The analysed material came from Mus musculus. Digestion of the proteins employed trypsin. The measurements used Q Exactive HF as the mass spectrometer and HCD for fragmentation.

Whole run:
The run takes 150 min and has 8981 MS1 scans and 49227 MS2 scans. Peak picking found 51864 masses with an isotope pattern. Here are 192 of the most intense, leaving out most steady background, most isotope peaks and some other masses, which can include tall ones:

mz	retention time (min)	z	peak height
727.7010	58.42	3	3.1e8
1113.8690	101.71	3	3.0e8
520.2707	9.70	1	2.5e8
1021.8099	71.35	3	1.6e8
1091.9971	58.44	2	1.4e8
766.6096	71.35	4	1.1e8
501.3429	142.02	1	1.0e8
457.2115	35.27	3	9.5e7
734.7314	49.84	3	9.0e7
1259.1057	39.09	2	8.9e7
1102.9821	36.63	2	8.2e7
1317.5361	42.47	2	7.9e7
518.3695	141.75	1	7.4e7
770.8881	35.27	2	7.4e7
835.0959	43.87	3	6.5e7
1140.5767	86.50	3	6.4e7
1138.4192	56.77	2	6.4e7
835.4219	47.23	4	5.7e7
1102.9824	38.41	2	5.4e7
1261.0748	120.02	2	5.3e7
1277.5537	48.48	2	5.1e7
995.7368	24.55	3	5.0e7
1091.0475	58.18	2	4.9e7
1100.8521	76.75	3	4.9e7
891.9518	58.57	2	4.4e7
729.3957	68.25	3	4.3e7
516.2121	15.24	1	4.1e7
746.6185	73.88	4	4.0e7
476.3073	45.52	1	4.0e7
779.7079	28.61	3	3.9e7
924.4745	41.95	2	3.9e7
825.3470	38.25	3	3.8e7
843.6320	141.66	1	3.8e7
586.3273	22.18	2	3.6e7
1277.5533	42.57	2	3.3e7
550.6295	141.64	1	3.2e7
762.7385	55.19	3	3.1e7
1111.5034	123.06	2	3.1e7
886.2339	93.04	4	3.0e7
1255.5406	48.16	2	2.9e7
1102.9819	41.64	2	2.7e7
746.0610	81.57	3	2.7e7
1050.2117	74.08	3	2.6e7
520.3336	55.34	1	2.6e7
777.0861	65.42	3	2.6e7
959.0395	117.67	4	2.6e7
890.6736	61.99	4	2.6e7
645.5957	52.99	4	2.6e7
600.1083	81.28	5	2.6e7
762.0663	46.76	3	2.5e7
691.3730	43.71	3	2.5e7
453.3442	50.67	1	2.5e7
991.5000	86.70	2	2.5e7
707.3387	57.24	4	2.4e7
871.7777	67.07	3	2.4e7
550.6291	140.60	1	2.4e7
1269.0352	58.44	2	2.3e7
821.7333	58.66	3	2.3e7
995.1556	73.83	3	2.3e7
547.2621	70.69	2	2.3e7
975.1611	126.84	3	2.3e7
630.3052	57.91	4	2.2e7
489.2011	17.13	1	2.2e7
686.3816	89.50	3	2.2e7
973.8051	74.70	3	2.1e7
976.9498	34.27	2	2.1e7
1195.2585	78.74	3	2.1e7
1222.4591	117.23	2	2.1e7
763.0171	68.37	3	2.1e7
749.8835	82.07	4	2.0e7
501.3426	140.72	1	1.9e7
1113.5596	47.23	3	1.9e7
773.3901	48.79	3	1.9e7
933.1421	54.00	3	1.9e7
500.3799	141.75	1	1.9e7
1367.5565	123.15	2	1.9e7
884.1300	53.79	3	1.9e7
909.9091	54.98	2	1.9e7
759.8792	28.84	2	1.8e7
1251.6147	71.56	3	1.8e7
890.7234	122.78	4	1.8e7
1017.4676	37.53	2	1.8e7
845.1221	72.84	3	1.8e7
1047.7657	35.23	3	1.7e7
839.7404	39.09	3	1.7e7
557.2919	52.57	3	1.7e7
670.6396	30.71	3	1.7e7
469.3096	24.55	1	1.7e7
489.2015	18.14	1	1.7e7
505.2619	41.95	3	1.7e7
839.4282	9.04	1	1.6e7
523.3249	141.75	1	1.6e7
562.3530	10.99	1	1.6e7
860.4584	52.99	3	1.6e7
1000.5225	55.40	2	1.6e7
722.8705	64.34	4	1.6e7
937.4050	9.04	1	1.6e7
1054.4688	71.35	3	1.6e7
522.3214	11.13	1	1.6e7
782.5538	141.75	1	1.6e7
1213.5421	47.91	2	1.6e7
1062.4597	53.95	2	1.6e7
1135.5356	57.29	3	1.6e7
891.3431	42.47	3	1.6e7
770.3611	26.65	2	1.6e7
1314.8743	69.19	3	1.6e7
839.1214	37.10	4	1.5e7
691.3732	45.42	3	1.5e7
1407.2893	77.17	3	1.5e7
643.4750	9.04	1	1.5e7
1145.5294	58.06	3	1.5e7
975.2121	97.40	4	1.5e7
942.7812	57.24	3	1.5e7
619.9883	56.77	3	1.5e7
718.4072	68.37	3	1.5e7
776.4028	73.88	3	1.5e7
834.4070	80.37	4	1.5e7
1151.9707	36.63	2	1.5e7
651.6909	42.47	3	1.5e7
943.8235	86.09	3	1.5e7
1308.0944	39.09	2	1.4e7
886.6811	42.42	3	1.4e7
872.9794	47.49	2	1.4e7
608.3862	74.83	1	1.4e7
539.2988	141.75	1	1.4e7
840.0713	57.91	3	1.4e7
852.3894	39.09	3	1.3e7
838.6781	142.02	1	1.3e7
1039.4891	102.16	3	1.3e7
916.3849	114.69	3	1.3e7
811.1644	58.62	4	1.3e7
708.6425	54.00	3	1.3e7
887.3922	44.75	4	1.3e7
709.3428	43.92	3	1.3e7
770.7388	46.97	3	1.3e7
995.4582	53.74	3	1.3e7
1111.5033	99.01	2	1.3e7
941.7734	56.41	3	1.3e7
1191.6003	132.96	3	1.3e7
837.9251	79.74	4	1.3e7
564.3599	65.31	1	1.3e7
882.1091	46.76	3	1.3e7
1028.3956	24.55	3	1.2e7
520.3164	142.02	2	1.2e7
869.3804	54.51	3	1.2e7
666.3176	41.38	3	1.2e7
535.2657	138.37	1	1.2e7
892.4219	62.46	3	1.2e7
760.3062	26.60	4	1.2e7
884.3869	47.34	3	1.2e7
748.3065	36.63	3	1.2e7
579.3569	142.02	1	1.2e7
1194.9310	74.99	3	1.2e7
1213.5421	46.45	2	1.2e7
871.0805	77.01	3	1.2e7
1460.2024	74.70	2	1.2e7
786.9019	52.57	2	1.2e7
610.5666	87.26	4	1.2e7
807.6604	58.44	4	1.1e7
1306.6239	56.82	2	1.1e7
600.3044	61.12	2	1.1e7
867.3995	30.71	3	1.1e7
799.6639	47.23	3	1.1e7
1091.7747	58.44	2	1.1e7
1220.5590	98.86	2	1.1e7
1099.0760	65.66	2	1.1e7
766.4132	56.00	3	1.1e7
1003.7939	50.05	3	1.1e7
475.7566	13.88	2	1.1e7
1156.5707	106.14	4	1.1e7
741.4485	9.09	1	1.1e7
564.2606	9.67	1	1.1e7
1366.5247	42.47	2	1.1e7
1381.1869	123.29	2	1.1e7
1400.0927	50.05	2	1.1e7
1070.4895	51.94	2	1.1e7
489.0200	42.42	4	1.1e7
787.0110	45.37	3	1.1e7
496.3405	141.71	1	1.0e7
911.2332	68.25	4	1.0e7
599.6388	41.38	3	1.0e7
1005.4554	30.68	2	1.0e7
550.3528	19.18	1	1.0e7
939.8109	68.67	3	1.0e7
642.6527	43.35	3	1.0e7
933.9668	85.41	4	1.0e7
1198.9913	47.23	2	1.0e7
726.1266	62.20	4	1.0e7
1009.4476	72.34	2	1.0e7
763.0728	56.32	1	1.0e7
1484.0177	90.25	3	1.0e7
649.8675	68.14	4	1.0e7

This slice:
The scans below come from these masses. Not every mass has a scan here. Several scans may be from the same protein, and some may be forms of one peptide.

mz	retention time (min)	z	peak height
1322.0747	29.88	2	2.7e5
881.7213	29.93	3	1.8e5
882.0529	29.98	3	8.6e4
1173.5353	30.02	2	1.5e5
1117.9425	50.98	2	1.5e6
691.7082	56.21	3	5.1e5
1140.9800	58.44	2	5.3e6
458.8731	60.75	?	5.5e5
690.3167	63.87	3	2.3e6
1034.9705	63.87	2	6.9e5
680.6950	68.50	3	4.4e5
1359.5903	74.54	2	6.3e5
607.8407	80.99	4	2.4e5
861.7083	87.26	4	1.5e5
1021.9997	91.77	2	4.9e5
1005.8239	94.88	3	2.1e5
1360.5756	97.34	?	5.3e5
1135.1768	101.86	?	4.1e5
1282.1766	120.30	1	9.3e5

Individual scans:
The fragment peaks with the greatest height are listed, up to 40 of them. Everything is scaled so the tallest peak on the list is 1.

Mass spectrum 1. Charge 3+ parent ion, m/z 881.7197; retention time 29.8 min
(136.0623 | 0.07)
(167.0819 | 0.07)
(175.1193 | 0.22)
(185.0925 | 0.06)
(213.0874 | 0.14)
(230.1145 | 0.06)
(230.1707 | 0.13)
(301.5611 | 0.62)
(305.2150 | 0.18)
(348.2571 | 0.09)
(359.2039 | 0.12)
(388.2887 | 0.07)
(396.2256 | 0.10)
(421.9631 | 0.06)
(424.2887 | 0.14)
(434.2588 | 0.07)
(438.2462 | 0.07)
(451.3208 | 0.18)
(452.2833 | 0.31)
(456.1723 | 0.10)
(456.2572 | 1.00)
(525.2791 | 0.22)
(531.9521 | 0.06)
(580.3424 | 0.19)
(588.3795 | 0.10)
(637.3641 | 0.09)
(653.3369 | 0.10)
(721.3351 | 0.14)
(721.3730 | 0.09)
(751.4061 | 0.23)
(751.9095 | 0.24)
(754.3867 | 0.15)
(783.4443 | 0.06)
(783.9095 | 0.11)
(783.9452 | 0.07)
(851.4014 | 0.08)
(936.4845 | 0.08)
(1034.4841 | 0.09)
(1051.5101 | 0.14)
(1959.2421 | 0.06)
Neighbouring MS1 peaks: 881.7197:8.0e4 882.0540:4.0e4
ID: (+304.21)-FQGNANDPDQNGNNTQS(+79.97)PPSR picked at isotope +1 (strong, 85%)
From: Cortactin-binding protein 2 (Cttnbp2, B9EJA2)
Assigned peaks:
internal PS-H2O 167.0819
y1 175.1193
internal PS 185.0925
internal DP 213.0874
internal TQ 230.1145
cleaved tag 305.2150
y3 359.2039
a1 424.2887
y4-H2O 438.2462
b1 452.2833
internal DPDQ 456.1723
y4 456.2572
y5-H3PO4 525.2791
b2 580.3424
b3 637.3641
y6-H3PO4 653.3369
b4 751.4061
y7-H3PO4 754.3867
b6 936.4845
b7-NH3 1034.4841
b7 1051.5101

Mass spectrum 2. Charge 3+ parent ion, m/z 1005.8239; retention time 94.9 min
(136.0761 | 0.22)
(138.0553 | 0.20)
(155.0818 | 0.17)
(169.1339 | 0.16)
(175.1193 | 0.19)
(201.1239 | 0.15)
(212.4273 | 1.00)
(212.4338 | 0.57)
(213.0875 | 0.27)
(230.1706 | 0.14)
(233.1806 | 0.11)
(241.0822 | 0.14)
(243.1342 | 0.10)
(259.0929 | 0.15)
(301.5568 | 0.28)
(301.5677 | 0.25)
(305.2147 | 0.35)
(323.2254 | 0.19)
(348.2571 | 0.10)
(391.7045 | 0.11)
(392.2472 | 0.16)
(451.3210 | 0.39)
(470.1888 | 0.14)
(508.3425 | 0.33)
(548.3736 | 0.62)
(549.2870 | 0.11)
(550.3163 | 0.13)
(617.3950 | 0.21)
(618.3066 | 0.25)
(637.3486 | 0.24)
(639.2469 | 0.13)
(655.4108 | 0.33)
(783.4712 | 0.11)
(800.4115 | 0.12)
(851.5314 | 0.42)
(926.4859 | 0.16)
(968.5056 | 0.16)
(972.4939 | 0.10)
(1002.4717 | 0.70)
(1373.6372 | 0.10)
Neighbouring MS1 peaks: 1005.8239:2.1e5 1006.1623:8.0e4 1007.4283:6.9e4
ID: (+304.21)-SASSYSDIEEIATPDSSAPSS(+79.97)PK(+304.21) picked at isotope +1 (moderate, 80%)
From: Neuron navigator 1 (Nav1, Q8CH77), if the peptide is right
Assigned peaks:
imm(Y) 136.0761
cleaved tag 305.2147
b1 392.2472
y1 451.3210
y2 548.3736
b3 550.3163
y3-H3PO4 617.3950
b4 637.3486
b5 800.4115
b7 1002.4717
b10 1373.6372

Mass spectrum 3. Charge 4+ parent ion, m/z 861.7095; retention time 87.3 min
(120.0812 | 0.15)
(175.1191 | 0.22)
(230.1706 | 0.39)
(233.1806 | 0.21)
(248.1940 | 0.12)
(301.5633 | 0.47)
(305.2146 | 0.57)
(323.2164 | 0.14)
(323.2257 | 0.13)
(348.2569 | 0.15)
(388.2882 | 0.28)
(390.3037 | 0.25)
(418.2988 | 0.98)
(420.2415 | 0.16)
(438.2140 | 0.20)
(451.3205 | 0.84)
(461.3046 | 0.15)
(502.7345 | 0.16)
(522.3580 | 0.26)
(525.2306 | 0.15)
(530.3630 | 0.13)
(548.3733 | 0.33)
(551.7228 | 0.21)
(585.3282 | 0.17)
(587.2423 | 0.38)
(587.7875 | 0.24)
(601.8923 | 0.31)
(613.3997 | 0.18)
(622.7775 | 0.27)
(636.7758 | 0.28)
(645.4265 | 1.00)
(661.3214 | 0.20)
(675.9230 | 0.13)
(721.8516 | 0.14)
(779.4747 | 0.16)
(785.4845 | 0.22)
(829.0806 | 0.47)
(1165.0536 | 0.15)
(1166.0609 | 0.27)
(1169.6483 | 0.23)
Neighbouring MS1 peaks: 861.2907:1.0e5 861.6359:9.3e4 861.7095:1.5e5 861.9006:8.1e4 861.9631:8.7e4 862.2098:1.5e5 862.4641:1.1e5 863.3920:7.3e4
ID: (+304.21)-IPAK(+304.21)TT(+79.97)PS(+79.97)PK(+304.21)T(+79.97)PPGSGEPPK(+304.21) (moderate, 65%); alternatively (+304.21)-IPAK(+304.21)T(+79.97)TPS(+79.97)PK(+304.21)T(+79.97)PPGSGEPPK(+304.21) (very weak, 15%)
The site of the modification is ambiguous.
From: Microtubule-associated protein tau (Mapt, P10637), if the peptide is right
Assigned peaks, taking the likeliest candidate:
cleaved tag 305.2146
y3++ 323.2164
a1 390.3037
b1 418.2988
y1 451.3205
internal PPGSGE 525.2306
y2-H2O 530.3630
y2 548.3733
y9++ 585.3282
b6-H3PO4++ 601.8923
y3 645.4265
y9 1169.6483

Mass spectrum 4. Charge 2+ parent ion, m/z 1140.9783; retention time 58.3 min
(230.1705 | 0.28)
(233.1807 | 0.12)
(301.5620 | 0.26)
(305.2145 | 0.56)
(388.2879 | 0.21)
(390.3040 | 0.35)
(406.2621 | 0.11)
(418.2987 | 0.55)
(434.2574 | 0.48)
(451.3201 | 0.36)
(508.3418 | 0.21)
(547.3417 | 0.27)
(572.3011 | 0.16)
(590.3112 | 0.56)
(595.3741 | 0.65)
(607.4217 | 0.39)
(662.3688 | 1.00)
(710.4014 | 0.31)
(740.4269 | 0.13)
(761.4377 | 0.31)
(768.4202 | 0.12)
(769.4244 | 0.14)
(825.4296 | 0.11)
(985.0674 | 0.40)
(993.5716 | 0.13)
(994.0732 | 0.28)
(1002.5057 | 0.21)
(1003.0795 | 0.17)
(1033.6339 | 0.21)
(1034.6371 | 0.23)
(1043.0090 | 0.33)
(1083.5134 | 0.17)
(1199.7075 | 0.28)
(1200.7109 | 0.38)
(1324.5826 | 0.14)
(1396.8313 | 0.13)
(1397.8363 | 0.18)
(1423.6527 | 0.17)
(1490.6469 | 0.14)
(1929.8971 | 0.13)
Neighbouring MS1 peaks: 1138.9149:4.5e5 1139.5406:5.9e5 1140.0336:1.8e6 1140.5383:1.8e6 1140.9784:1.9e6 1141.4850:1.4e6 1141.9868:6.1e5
ID: no confident match

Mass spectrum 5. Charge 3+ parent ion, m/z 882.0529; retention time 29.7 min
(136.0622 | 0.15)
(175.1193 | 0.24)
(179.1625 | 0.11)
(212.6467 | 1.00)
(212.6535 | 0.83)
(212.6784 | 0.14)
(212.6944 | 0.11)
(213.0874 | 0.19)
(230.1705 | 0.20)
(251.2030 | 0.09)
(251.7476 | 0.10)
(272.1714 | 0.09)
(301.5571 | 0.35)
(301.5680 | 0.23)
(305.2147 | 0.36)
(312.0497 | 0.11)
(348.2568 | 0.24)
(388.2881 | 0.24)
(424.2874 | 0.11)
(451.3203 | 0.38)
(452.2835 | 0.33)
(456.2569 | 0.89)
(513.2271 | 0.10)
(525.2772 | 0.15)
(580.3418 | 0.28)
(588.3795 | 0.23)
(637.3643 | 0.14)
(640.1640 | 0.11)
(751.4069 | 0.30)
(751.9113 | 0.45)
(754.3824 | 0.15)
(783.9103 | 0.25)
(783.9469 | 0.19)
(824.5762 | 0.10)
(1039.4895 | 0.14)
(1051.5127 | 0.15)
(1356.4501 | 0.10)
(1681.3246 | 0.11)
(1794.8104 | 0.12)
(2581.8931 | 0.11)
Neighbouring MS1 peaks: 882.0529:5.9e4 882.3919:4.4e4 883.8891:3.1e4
ID: (+304.21)-FQGNANDPDQNGNNTQS(+79.97)PPSR picked at isotope +2 (weak, 45%); alternatively (+304.21)-FQGNANDPDQN(+0.98)GNNT(+79.97)QSPPSR picked at isotope +1 (weak, 40%)
From: Cortactin-binding protein 2 (Cttnbp2, B9EJA2)
Assigned peaks, taking the likeliest candidate:
y1 175.1193
cleaved tag 305.2147
a1 424.2874
b1 452.2835
y4 456.2569
y5-H3PO4 525.2772
b2 580.3418
b3 637.3643
b4 751.4069
y7-H3PO4 754.3824
y10-H3PO4 1039.4895
b7 1051.5127

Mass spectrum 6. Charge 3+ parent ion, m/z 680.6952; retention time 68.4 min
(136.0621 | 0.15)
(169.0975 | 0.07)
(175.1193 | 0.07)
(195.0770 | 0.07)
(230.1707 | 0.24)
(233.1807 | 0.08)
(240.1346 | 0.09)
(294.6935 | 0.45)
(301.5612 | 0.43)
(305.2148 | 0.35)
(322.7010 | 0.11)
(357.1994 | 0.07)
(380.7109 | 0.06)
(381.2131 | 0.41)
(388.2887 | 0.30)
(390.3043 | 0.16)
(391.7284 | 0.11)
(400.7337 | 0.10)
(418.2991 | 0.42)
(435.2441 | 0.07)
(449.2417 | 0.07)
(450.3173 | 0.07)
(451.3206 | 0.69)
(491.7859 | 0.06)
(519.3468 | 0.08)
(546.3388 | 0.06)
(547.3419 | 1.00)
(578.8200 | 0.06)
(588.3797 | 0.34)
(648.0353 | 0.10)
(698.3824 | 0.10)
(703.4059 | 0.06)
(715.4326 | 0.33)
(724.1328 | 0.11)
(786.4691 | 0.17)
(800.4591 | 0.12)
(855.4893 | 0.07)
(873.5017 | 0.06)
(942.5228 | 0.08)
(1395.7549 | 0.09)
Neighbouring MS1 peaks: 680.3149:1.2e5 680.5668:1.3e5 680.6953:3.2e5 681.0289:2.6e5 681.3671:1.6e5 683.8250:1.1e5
ID: (+304.21)-LEPAASSLS(+79.97)PDHK(+304.21) (very strong, 99%)
From: PALM2-AKAP2 fusion protein (Pakap, O54931)
Assigned peaks:
internal PA 169.0975
internal PAA 240.1346
y2++ 294.6935
cleaved tag 305.2148
a1 390.3043
y4-H2O++ 391.7284
y4++ 400.7337
b1 418.2991
y5-H3PO4++ 435.2441
y1 451.3206
y6-H3PO4++ 491.7859
a2 519.3468
b2 547.3419
y8-H3PO4++ 578.8200
y2 588.3797
precursor-H3PO4+++ 648.0353
y11-H3PO4++ 698.3824
y3 703.4059
b4 715.4326
b5 786.4691
y4 800.4591
b6-H2O 855.4893
b6 873.5017
b7-H2O 942.5228
y11-H3PO4 1395.7549

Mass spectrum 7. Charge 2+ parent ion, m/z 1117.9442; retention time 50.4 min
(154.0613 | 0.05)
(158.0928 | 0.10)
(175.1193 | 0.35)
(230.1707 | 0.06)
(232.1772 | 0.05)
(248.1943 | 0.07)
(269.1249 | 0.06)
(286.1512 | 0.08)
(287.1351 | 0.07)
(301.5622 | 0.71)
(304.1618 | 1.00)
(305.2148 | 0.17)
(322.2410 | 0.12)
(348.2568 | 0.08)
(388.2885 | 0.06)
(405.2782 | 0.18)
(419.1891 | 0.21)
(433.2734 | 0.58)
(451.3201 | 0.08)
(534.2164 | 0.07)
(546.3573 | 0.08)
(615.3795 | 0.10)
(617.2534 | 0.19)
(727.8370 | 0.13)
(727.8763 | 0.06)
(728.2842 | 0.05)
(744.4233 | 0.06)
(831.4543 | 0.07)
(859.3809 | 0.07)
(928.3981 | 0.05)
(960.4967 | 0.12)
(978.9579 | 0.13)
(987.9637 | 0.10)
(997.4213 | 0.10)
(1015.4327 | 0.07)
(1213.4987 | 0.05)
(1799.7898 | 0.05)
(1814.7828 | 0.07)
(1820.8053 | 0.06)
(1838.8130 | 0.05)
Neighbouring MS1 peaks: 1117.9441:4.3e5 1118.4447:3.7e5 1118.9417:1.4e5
ID: (+304.21)-QLS(+79.97)ESES(+79.97)SLEM(+15.99)DDER (weak, 40%); alternatively (+304.21)-QLS(+79.97)ESESS(+79.97)LEM(+15.99)DDER (very weak, 35%); alternatively (+304.21)-QLSES(+79.97)ESS(+79.97)LEM(+15.99)DDER (very weak, 10%); alternatively (+304.21)-QLSES(+79.97)ES(+79.97)SLEM(+15.99)DDER (very weak, 10%)
The site of the modification is ambiguous.
From: Coiled-coil domain-containing protein 6 (Ccdc6, D3YZP9)
Assigned peaks, taking the likeliest candidate:
y1-NH3 158.0928
y1 175.1193
y2-H2O 286.1512
y2-NH3 287.1351
y2 304.1618
cleaved tag 305.2148
a1 405.2782
y3 419.1891
b1 433.2734
y4 534.2164
b2 546.3573
b3-H3PO4 615.3795
y5-CH4SO 617.2534
b4-H3PO4 744.4233
b5-H3PO4 831.4543
y7-CH4SO 859.3809
b6-H3PO4 960.4967

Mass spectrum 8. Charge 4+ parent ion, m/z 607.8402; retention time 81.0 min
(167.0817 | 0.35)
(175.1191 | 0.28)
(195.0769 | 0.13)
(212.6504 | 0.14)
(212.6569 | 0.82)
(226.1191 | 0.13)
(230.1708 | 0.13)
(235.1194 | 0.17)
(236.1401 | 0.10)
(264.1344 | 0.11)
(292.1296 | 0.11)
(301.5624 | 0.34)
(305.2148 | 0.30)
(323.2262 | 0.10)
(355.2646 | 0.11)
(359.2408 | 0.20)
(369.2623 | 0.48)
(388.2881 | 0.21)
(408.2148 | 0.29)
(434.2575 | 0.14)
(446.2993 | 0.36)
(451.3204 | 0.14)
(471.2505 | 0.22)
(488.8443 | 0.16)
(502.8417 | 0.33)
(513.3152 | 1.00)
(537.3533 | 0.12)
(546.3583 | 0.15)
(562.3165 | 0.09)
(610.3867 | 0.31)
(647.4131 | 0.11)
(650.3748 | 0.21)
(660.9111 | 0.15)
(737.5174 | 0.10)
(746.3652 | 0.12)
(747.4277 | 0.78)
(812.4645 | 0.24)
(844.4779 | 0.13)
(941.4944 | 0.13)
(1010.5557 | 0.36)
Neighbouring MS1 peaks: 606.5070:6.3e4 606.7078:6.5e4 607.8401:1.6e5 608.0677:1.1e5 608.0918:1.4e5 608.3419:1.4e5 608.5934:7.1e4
ID: (+304.21)-K(+304.21)PGLSQTPS(+79.97)PPHPQLR (very strong, 99%)
From: Cortactin-binding protein 2 (Cttnbp2, B9EJA2)
Assigned peaks:
y1 175.1191
internal PQ 226.1191
internal PH 235.1194
cleaved tag 305.2148
b1++ 369.2623
b3++ 446.2993
b4++ 502.8417
y4 513.3152
b5-H2O++ 537.3533
b5++ 546.3583
b6++ 610.3867
y5 650.3748
b7++ 660.9111
b1 737.5174
y6 747.4277
y7 844.4779
y9-H3PO4 1010.5557

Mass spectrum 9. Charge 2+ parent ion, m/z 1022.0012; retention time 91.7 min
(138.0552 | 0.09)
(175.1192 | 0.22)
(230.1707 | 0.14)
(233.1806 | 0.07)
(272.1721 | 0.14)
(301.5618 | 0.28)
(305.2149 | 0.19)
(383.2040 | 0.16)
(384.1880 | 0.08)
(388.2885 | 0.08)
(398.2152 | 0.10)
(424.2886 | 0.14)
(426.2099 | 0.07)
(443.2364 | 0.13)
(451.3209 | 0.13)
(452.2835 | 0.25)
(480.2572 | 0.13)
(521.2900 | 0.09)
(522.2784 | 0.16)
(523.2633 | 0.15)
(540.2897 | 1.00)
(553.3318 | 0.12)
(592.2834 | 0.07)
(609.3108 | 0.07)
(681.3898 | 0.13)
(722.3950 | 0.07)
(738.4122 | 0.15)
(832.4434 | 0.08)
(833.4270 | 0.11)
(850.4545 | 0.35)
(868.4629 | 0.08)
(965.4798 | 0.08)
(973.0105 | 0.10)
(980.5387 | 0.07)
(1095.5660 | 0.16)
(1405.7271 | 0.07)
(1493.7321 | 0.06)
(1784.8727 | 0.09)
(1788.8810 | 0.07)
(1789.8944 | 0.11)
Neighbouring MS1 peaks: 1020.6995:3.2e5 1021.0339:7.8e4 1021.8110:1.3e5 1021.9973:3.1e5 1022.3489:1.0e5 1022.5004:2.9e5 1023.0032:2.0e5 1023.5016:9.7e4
ID: (+304.21)-FTQGLEDQLS(+79.97)PPGNR (very strong, 99%)
From: Double zinc ribbon and ankyrin repeat-containing protein 1 (Dzank1, Q8C008)
Assigned peaks:
y1 175.1192
cleaved tag 305.2149
a1 424.2886
y4-NH3 426.2099
y4 443.2364
b1 452.2835
y5-NH3 523.2633
y5 540.2897
b2 553.3318
y6-H3PO4 609.3108
b3 681.3898
y7-H3PO4 722.3950
b4 738.4122
y8-H3PO4 850.4545
y9-H3PO4 965.4798
precursor-H3PO4++ 973.0105
b6 980.5387
b7 1095.5660
b10-H3PO4 1405.7271
y14-H3PO4 1493.7321

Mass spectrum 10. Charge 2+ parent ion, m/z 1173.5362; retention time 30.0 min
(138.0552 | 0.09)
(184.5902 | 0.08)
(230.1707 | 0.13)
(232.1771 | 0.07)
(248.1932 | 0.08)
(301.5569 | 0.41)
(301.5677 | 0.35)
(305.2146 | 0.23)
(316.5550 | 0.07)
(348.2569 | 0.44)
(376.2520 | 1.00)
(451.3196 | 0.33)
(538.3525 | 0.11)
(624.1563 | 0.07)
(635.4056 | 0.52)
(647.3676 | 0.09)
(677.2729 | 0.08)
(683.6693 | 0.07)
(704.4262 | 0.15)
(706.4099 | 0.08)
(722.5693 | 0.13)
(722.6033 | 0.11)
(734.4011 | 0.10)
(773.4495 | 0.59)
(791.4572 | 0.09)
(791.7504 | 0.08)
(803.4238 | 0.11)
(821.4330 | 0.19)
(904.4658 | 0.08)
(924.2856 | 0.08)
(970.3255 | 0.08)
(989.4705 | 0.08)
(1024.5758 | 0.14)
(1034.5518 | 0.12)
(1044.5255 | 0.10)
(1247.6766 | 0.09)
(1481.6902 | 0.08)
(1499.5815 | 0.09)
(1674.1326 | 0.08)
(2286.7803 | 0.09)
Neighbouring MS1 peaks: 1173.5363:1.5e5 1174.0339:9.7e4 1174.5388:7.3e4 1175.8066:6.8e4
ID: (+304.21)-APSSSSPGS(+79.97)PM(+15.99)ASS(+79.97)PSK(+304.21) (strong, 95%)
From: Golgi-specific brefeldin A-resistance guanine nucleotide exchange factor 1 (Gbf1, Q6DFZ1)
Assigned peaks:
cleaved tag 305.2146
a1 348.2569
b1 376.2520
y1 451.3196
y2 538.3525
y3 635.4056
b4 647.3676
y9-H2O++ 677.2729
y4-H3PO4 704.4262
a5 706.4099
b5 734.4011
y5-H3PO4 791.4572
b6-H2O 803.4238
b6 821.4330
b9-H3PO4 1044.5255

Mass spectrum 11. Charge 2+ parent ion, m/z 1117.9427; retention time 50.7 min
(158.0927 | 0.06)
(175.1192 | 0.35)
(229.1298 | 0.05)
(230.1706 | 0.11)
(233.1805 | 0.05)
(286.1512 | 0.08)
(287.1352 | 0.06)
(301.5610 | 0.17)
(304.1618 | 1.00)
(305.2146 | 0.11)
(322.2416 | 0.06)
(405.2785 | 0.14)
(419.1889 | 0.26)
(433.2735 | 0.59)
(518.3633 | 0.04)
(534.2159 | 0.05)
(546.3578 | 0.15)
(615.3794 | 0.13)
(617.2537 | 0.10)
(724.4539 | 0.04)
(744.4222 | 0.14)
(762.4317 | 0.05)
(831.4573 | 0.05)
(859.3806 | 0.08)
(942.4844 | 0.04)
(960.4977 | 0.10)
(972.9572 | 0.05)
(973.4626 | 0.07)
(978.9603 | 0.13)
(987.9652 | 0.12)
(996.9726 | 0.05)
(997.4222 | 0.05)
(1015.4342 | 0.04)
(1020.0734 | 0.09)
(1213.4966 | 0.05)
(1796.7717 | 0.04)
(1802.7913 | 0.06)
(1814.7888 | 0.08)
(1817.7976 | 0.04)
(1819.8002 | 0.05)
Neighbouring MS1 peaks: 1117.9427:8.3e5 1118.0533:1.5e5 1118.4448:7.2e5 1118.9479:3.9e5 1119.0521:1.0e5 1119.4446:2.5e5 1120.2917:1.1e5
ID: (+304.21)-QLSES(+79.97)ES(+79.97)SLEM(+15.99)DDER (very weak, 35%); alternatively (+304.21)-QLSES(+79.97)ESS(+79.97)LEM(+15.99)DDER (very weak, 35%); alternatively (+304.21)-QLS(+79.97)ESES(+79.97)SLEM(+15.99)DDER (very weak, 10%); alternatively (+304.21)-QLS(+79.97)ESESS(+79.97)LEM(+15.99)DDER (very weak, 10%)
The site of the modification is ambiguous.
From: Coiled-coil domain-containing protein 6 (Ccdc6, D3YZP9)
Assigned peaks, taking the likeliest candidate:
y1-NH3 158.0927
y1 175.1192
y2-H2O 286.1512
y2-NH3 287.1352
y2 304.1618
cleaved tag 305.2146
a1 405.2785
y3 419.1889
b1 433.2735
a2 518.3633
y4 534.2159
b2 546.3578
b3-H2O 615.3794
y5-CH4SO 617.2537
b4-H2O 744.4222
b4 762.4317
b5-H3PO4 831.4573
y7-CH4SO 859.3806
b6-H3PO4 960.4977

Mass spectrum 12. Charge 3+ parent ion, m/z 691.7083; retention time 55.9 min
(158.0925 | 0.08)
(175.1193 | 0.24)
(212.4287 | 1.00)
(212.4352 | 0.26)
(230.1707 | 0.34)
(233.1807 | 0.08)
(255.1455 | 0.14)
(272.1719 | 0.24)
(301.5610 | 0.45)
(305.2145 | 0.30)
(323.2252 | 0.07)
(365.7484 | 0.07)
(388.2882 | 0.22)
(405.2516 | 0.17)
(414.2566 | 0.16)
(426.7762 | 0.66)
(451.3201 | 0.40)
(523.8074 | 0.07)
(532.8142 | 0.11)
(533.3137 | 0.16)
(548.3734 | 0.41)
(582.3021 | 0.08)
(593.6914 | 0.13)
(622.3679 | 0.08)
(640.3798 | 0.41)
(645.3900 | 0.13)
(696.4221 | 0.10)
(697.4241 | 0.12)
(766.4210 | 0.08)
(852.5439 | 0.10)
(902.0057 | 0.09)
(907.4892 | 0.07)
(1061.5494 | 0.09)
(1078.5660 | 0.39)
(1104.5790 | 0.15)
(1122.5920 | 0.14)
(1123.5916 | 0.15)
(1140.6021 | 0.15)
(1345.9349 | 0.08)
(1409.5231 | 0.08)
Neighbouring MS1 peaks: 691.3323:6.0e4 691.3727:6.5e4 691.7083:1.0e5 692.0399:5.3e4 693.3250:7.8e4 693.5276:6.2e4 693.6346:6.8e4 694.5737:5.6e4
ID: (+304.21)-K(+304.21)DPSQTS(+79.97)PLGTPR picked at isotope +1 (moderate, 70%); alternatively (+304.21)-K(+304.21)DPSQT(+79.97)SPLGTPR picked at isotope +1 (very weak, 5%)
The site of the modification is ambiguous.
From: Pleckstrin homology domain-containing family A member 6 (Plekha6, Q7TQG1), if the peptide is right
Assigned peaks, taking the likeliest candidate:
y1-NH3 158.0925
y1 175.1193
y2-NH3 255.1455
y2 272.1719
cleaved tag 305.2145
b2++ 426.7762
y6-H2O 622.3679
y6 640.3798
b2 852.5439
y11-H3PO4 1122.5920
y11-H3PO4 isotope 1123.5916

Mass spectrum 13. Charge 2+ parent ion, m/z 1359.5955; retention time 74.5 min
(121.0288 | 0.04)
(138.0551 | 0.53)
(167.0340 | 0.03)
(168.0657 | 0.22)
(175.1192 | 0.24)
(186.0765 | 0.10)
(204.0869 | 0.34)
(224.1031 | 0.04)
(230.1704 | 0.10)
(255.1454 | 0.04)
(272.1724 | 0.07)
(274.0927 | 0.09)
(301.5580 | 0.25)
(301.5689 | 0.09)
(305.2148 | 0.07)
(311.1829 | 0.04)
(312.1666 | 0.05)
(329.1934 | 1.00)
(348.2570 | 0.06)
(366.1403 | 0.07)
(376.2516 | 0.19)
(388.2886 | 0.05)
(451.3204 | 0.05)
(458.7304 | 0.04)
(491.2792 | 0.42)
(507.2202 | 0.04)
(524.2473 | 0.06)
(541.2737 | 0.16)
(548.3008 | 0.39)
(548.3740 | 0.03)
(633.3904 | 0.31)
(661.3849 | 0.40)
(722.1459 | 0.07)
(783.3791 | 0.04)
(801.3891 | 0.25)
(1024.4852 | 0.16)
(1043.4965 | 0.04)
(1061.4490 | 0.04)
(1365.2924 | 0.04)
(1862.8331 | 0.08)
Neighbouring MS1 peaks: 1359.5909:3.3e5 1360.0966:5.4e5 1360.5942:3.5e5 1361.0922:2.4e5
ID: (+304.21)-AN(+0.98)GLPS(+79.97)GPET(+79.97)ASEPGSPYPDGPR (strong, 90%)
From: Pleckstrin homology domain-containing family A member 6 (Plekha6, Q7TQG1)
Assigned peaks:
y1 175.1192
y2-NH3 255.1454
y2 272.1724
cleaved tag 305.2148
y3-H2O 311.1829
y3-NH3 312.1666
y3 329.1934
a1 348.2570
b1 376.2516
b2 491.2792
y5-NH3 524.2473
y5 541.2737
b3 548.3008
a4 633.3904
b4 661.3849
y7-H2O 783.3791
y7 801.3891
y10-H2O 1024.4852

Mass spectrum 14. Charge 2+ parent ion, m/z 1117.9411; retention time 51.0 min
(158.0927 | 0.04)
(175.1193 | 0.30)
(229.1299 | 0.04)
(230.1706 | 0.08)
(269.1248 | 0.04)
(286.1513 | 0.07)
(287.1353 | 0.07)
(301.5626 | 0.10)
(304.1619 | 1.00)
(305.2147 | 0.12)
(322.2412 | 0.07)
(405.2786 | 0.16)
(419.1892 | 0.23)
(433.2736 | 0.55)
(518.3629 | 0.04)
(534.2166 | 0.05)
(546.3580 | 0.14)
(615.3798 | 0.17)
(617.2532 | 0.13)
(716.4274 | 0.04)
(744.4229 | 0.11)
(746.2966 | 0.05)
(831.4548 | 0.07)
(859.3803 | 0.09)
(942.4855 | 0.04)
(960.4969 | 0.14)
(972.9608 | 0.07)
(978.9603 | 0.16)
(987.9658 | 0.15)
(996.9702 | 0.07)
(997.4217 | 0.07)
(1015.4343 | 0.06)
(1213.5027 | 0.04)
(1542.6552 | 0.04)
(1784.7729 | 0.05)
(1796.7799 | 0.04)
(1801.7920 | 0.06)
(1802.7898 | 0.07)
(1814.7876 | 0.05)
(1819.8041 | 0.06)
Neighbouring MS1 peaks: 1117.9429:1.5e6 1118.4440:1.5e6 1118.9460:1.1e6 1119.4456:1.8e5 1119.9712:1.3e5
ID: (+304.21)-QLS(+79.97)ESESS(+79.97)LEM(+15.99)DDER (weak, 45%); alternatively (+304.21)-QLS(+79.97)ESES(+79.97)SLEM(+15.99)DDER (weak, 40%); alternatively (+304.21)-QLSES(+79.97)ESS(+79.97)LEM(+15.99)DDER (very weak, 5%); alternatively (+304.21)-QLSES(+79.97)ES(+79.97)SLEM(+15.99)DDER (very weak, 5%)
The site of the modification is ambiguous.
From: Coiled-coil domain-containing protein 6 (Ccdc6, D3YZP9)
Assigned peaks, taking the likeliest candidate:
y1-NH3 158.0927
y1 175.1193
y2-H2O 286.1513
y2-NH3 287.1353
y2 304.1619
cleaved tag 305.2147
a1 405.2786
y3 419.1892
b1 433.2736
a2 518.3629
y4 534.2166
b2 546.3580
b3-H3PO4 615.3798
y5-CH4SO 617.2532
b4-H3PO4 744.4229
y6-CH4SO 746.2966
b5-H3PO4 831.4548
y7-CH4SO 859.3803
b6-H3PO4 960.4969

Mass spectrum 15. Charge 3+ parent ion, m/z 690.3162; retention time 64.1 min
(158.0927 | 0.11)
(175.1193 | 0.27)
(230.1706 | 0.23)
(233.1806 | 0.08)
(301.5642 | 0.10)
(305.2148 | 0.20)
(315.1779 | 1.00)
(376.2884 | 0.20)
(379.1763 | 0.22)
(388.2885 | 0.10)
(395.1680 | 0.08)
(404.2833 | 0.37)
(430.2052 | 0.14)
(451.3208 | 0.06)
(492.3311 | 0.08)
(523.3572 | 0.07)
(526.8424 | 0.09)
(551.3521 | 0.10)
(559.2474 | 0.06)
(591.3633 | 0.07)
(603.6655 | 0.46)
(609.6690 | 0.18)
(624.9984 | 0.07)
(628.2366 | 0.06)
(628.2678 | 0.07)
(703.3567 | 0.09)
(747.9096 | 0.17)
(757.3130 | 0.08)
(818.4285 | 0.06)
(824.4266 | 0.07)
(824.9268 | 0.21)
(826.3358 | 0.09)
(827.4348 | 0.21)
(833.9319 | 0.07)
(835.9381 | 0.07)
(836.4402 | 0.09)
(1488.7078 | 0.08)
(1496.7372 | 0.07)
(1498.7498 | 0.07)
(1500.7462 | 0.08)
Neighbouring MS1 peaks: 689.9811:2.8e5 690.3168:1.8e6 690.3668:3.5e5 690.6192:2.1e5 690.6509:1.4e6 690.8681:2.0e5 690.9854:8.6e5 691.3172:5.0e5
ID: (+304.21)-VFK(+304.21)S(+79.97)ES(+79.97)EDGM(+15.99)R (very strong, 99%)
From: Sodium channel protein type 8 subunit alpha (Scn8a, Q9WTU3)
Assigned peaks:
y1-NH3 158.0927
y1 175.1193
cleaved tag 305.2148
y3-CH4SO 315.1779
a1 376.2884
y3 379.1763
b1 404.2833
y4-CH4SO 430.2052
b3++ 492.3311
a2 523.3572
b4-H3PO4++ 526.8424
b2 551.3521
y5-CH4SO 559.2474
b5-H3PO4++ 591.3633

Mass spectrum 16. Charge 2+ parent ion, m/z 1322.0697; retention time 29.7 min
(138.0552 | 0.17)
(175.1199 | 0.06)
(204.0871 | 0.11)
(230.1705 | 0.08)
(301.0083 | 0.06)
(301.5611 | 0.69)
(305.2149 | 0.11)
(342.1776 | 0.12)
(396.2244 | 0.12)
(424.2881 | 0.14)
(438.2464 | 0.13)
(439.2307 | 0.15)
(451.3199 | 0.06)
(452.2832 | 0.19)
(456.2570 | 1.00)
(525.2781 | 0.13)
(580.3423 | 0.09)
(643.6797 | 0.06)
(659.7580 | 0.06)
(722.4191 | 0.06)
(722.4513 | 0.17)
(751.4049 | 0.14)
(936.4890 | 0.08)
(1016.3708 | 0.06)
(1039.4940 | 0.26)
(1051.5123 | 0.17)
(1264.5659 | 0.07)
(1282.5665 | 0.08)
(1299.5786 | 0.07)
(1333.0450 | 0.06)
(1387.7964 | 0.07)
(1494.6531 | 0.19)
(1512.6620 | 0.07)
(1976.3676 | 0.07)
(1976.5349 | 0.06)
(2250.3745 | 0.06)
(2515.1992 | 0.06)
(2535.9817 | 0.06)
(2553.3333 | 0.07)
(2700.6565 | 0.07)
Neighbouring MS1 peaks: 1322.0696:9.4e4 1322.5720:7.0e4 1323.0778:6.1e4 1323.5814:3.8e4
ID: (+304.21)-FQGNANDPDQN(+0.98)GNNT(+79.97)QSPPSR (strong, 85%)
From: Cortactin-binding protein 2 (Cttnbp2, B9EJA2)
Assigned peaks:
y1 175.1199
cleaved tag 305.2149
y3-NH3 342.1776
a1 424.2881
y4-H2O 438.2464
y4-NH3 439.2307
b1 452.2832
y4 456.2570
y5-H2O 525.2781
b2 580.3423
b4 751.4049
b6 936.4890
y10-H3PO4 1039.4940
b7 1051.5123
y12-H3PO4 1282.5665
y14-H3PO4 1494.6531

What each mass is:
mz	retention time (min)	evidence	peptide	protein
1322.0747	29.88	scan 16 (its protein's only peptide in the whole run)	(+304.21)-FQGNANDPDQN(+0.98)GNNT(+79.97)QSPPSR	Cttnbp2 (rests on one peptide)
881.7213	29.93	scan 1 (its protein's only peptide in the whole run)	(+304.21)-FQGNANDPDQNGNNTQS(+79.97)PPSR picked at isotope +1	Cttnbp2 (rests on one peptide)
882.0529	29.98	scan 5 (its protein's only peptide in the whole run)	(+304.21)-FQGNANDPDQNGNNTQS(+79.97)PPSR picked at isotope +2 (modification uncertain)	Cttnbp2 (rests on one peptide)
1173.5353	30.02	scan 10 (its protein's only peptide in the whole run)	(+304.21)-APSSSSPGS(+79.97)PM(+15.99)ASS(+79.97)PSK(+304.21)	Gbf1 (rests on one peptide)
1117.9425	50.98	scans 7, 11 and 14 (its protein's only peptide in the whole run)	(+304.21)-QLS(+79.97)ESESS(+79.97)LEM(+15.99)DDER (site uncertain)	Ccdc6 (rests on one peptide)
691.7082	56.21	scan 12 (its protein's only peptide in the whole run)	(+304.21)-K(+304.21)DPSQTS(+79.97)PLGTPR picked at isotope +1 (uncertain)	Plekha6, if the peptide is right (rests on one peptide)
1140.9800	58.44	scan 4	unlabelled	-
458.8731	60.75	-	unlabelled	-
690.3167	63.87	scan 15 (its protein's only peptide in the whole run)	(+304.21)-VFK(+304.21)S(+79.97)ES(+79.97)EDGM(+15.99)R	Scn8a (rests on one peptide)
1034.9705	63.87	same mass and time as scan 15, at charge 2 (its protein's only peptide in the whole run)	(+304.21)-VFK(+304.21)S(+79.97)ES(+79.97)EDGM(+15.99)R	Scn8a (rests on one peptide)
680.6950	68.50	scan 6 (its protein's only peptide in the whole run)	(+304.21)-LEPAASSLS(+79.97)PDHK(+304.21)	Pakap (rests on one peptide)
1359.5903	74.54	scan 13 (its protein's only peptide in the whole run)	(+304.21)-AN(+0.98)GLPS(+79.97)GPET(+79.97)ASEPGSPYPDGPR	Plekha6 (rests on one peptide)
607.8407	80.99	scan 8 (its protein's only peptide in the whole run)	(+304.21)-K(+304.21)PGLSQTPS(+79.97)PPHPQLR	Cttnbp2 (rests on one peptide)
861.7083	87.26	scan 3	(+304.21)-IPAK(+304.21)TT(+79.97)PS(+79.97)PK(+304.21)T(+79.97)PPGSGEPPK(+304.21) (uncertain)	Mapt, if the peptide is right
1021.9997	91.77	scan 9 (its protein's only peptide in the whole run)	(+304.21)-FTQGLEDQLS(+79.97)PPGNR	Dzank1 (rests on one peptide)
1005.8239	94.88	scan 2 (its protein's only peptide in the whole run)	(+304.21)-SASSYSDIEEIATPDSSAPSS(+79.97)PK(+304.21) picked at isotope +1 (uncertain)	Nav1, if the peptide is right (rests on one peptide)
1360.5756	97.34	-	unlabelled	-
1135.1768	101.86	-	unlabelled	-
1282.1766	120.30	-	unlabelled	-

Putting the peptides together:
- Scans 1, 5, 8 and 16: 2 peptides of Cortactin-binding protein 2 (Cttnbp2, B9EJA2). These scans cover residues 449-469 and 546-561 of its 1648 residues.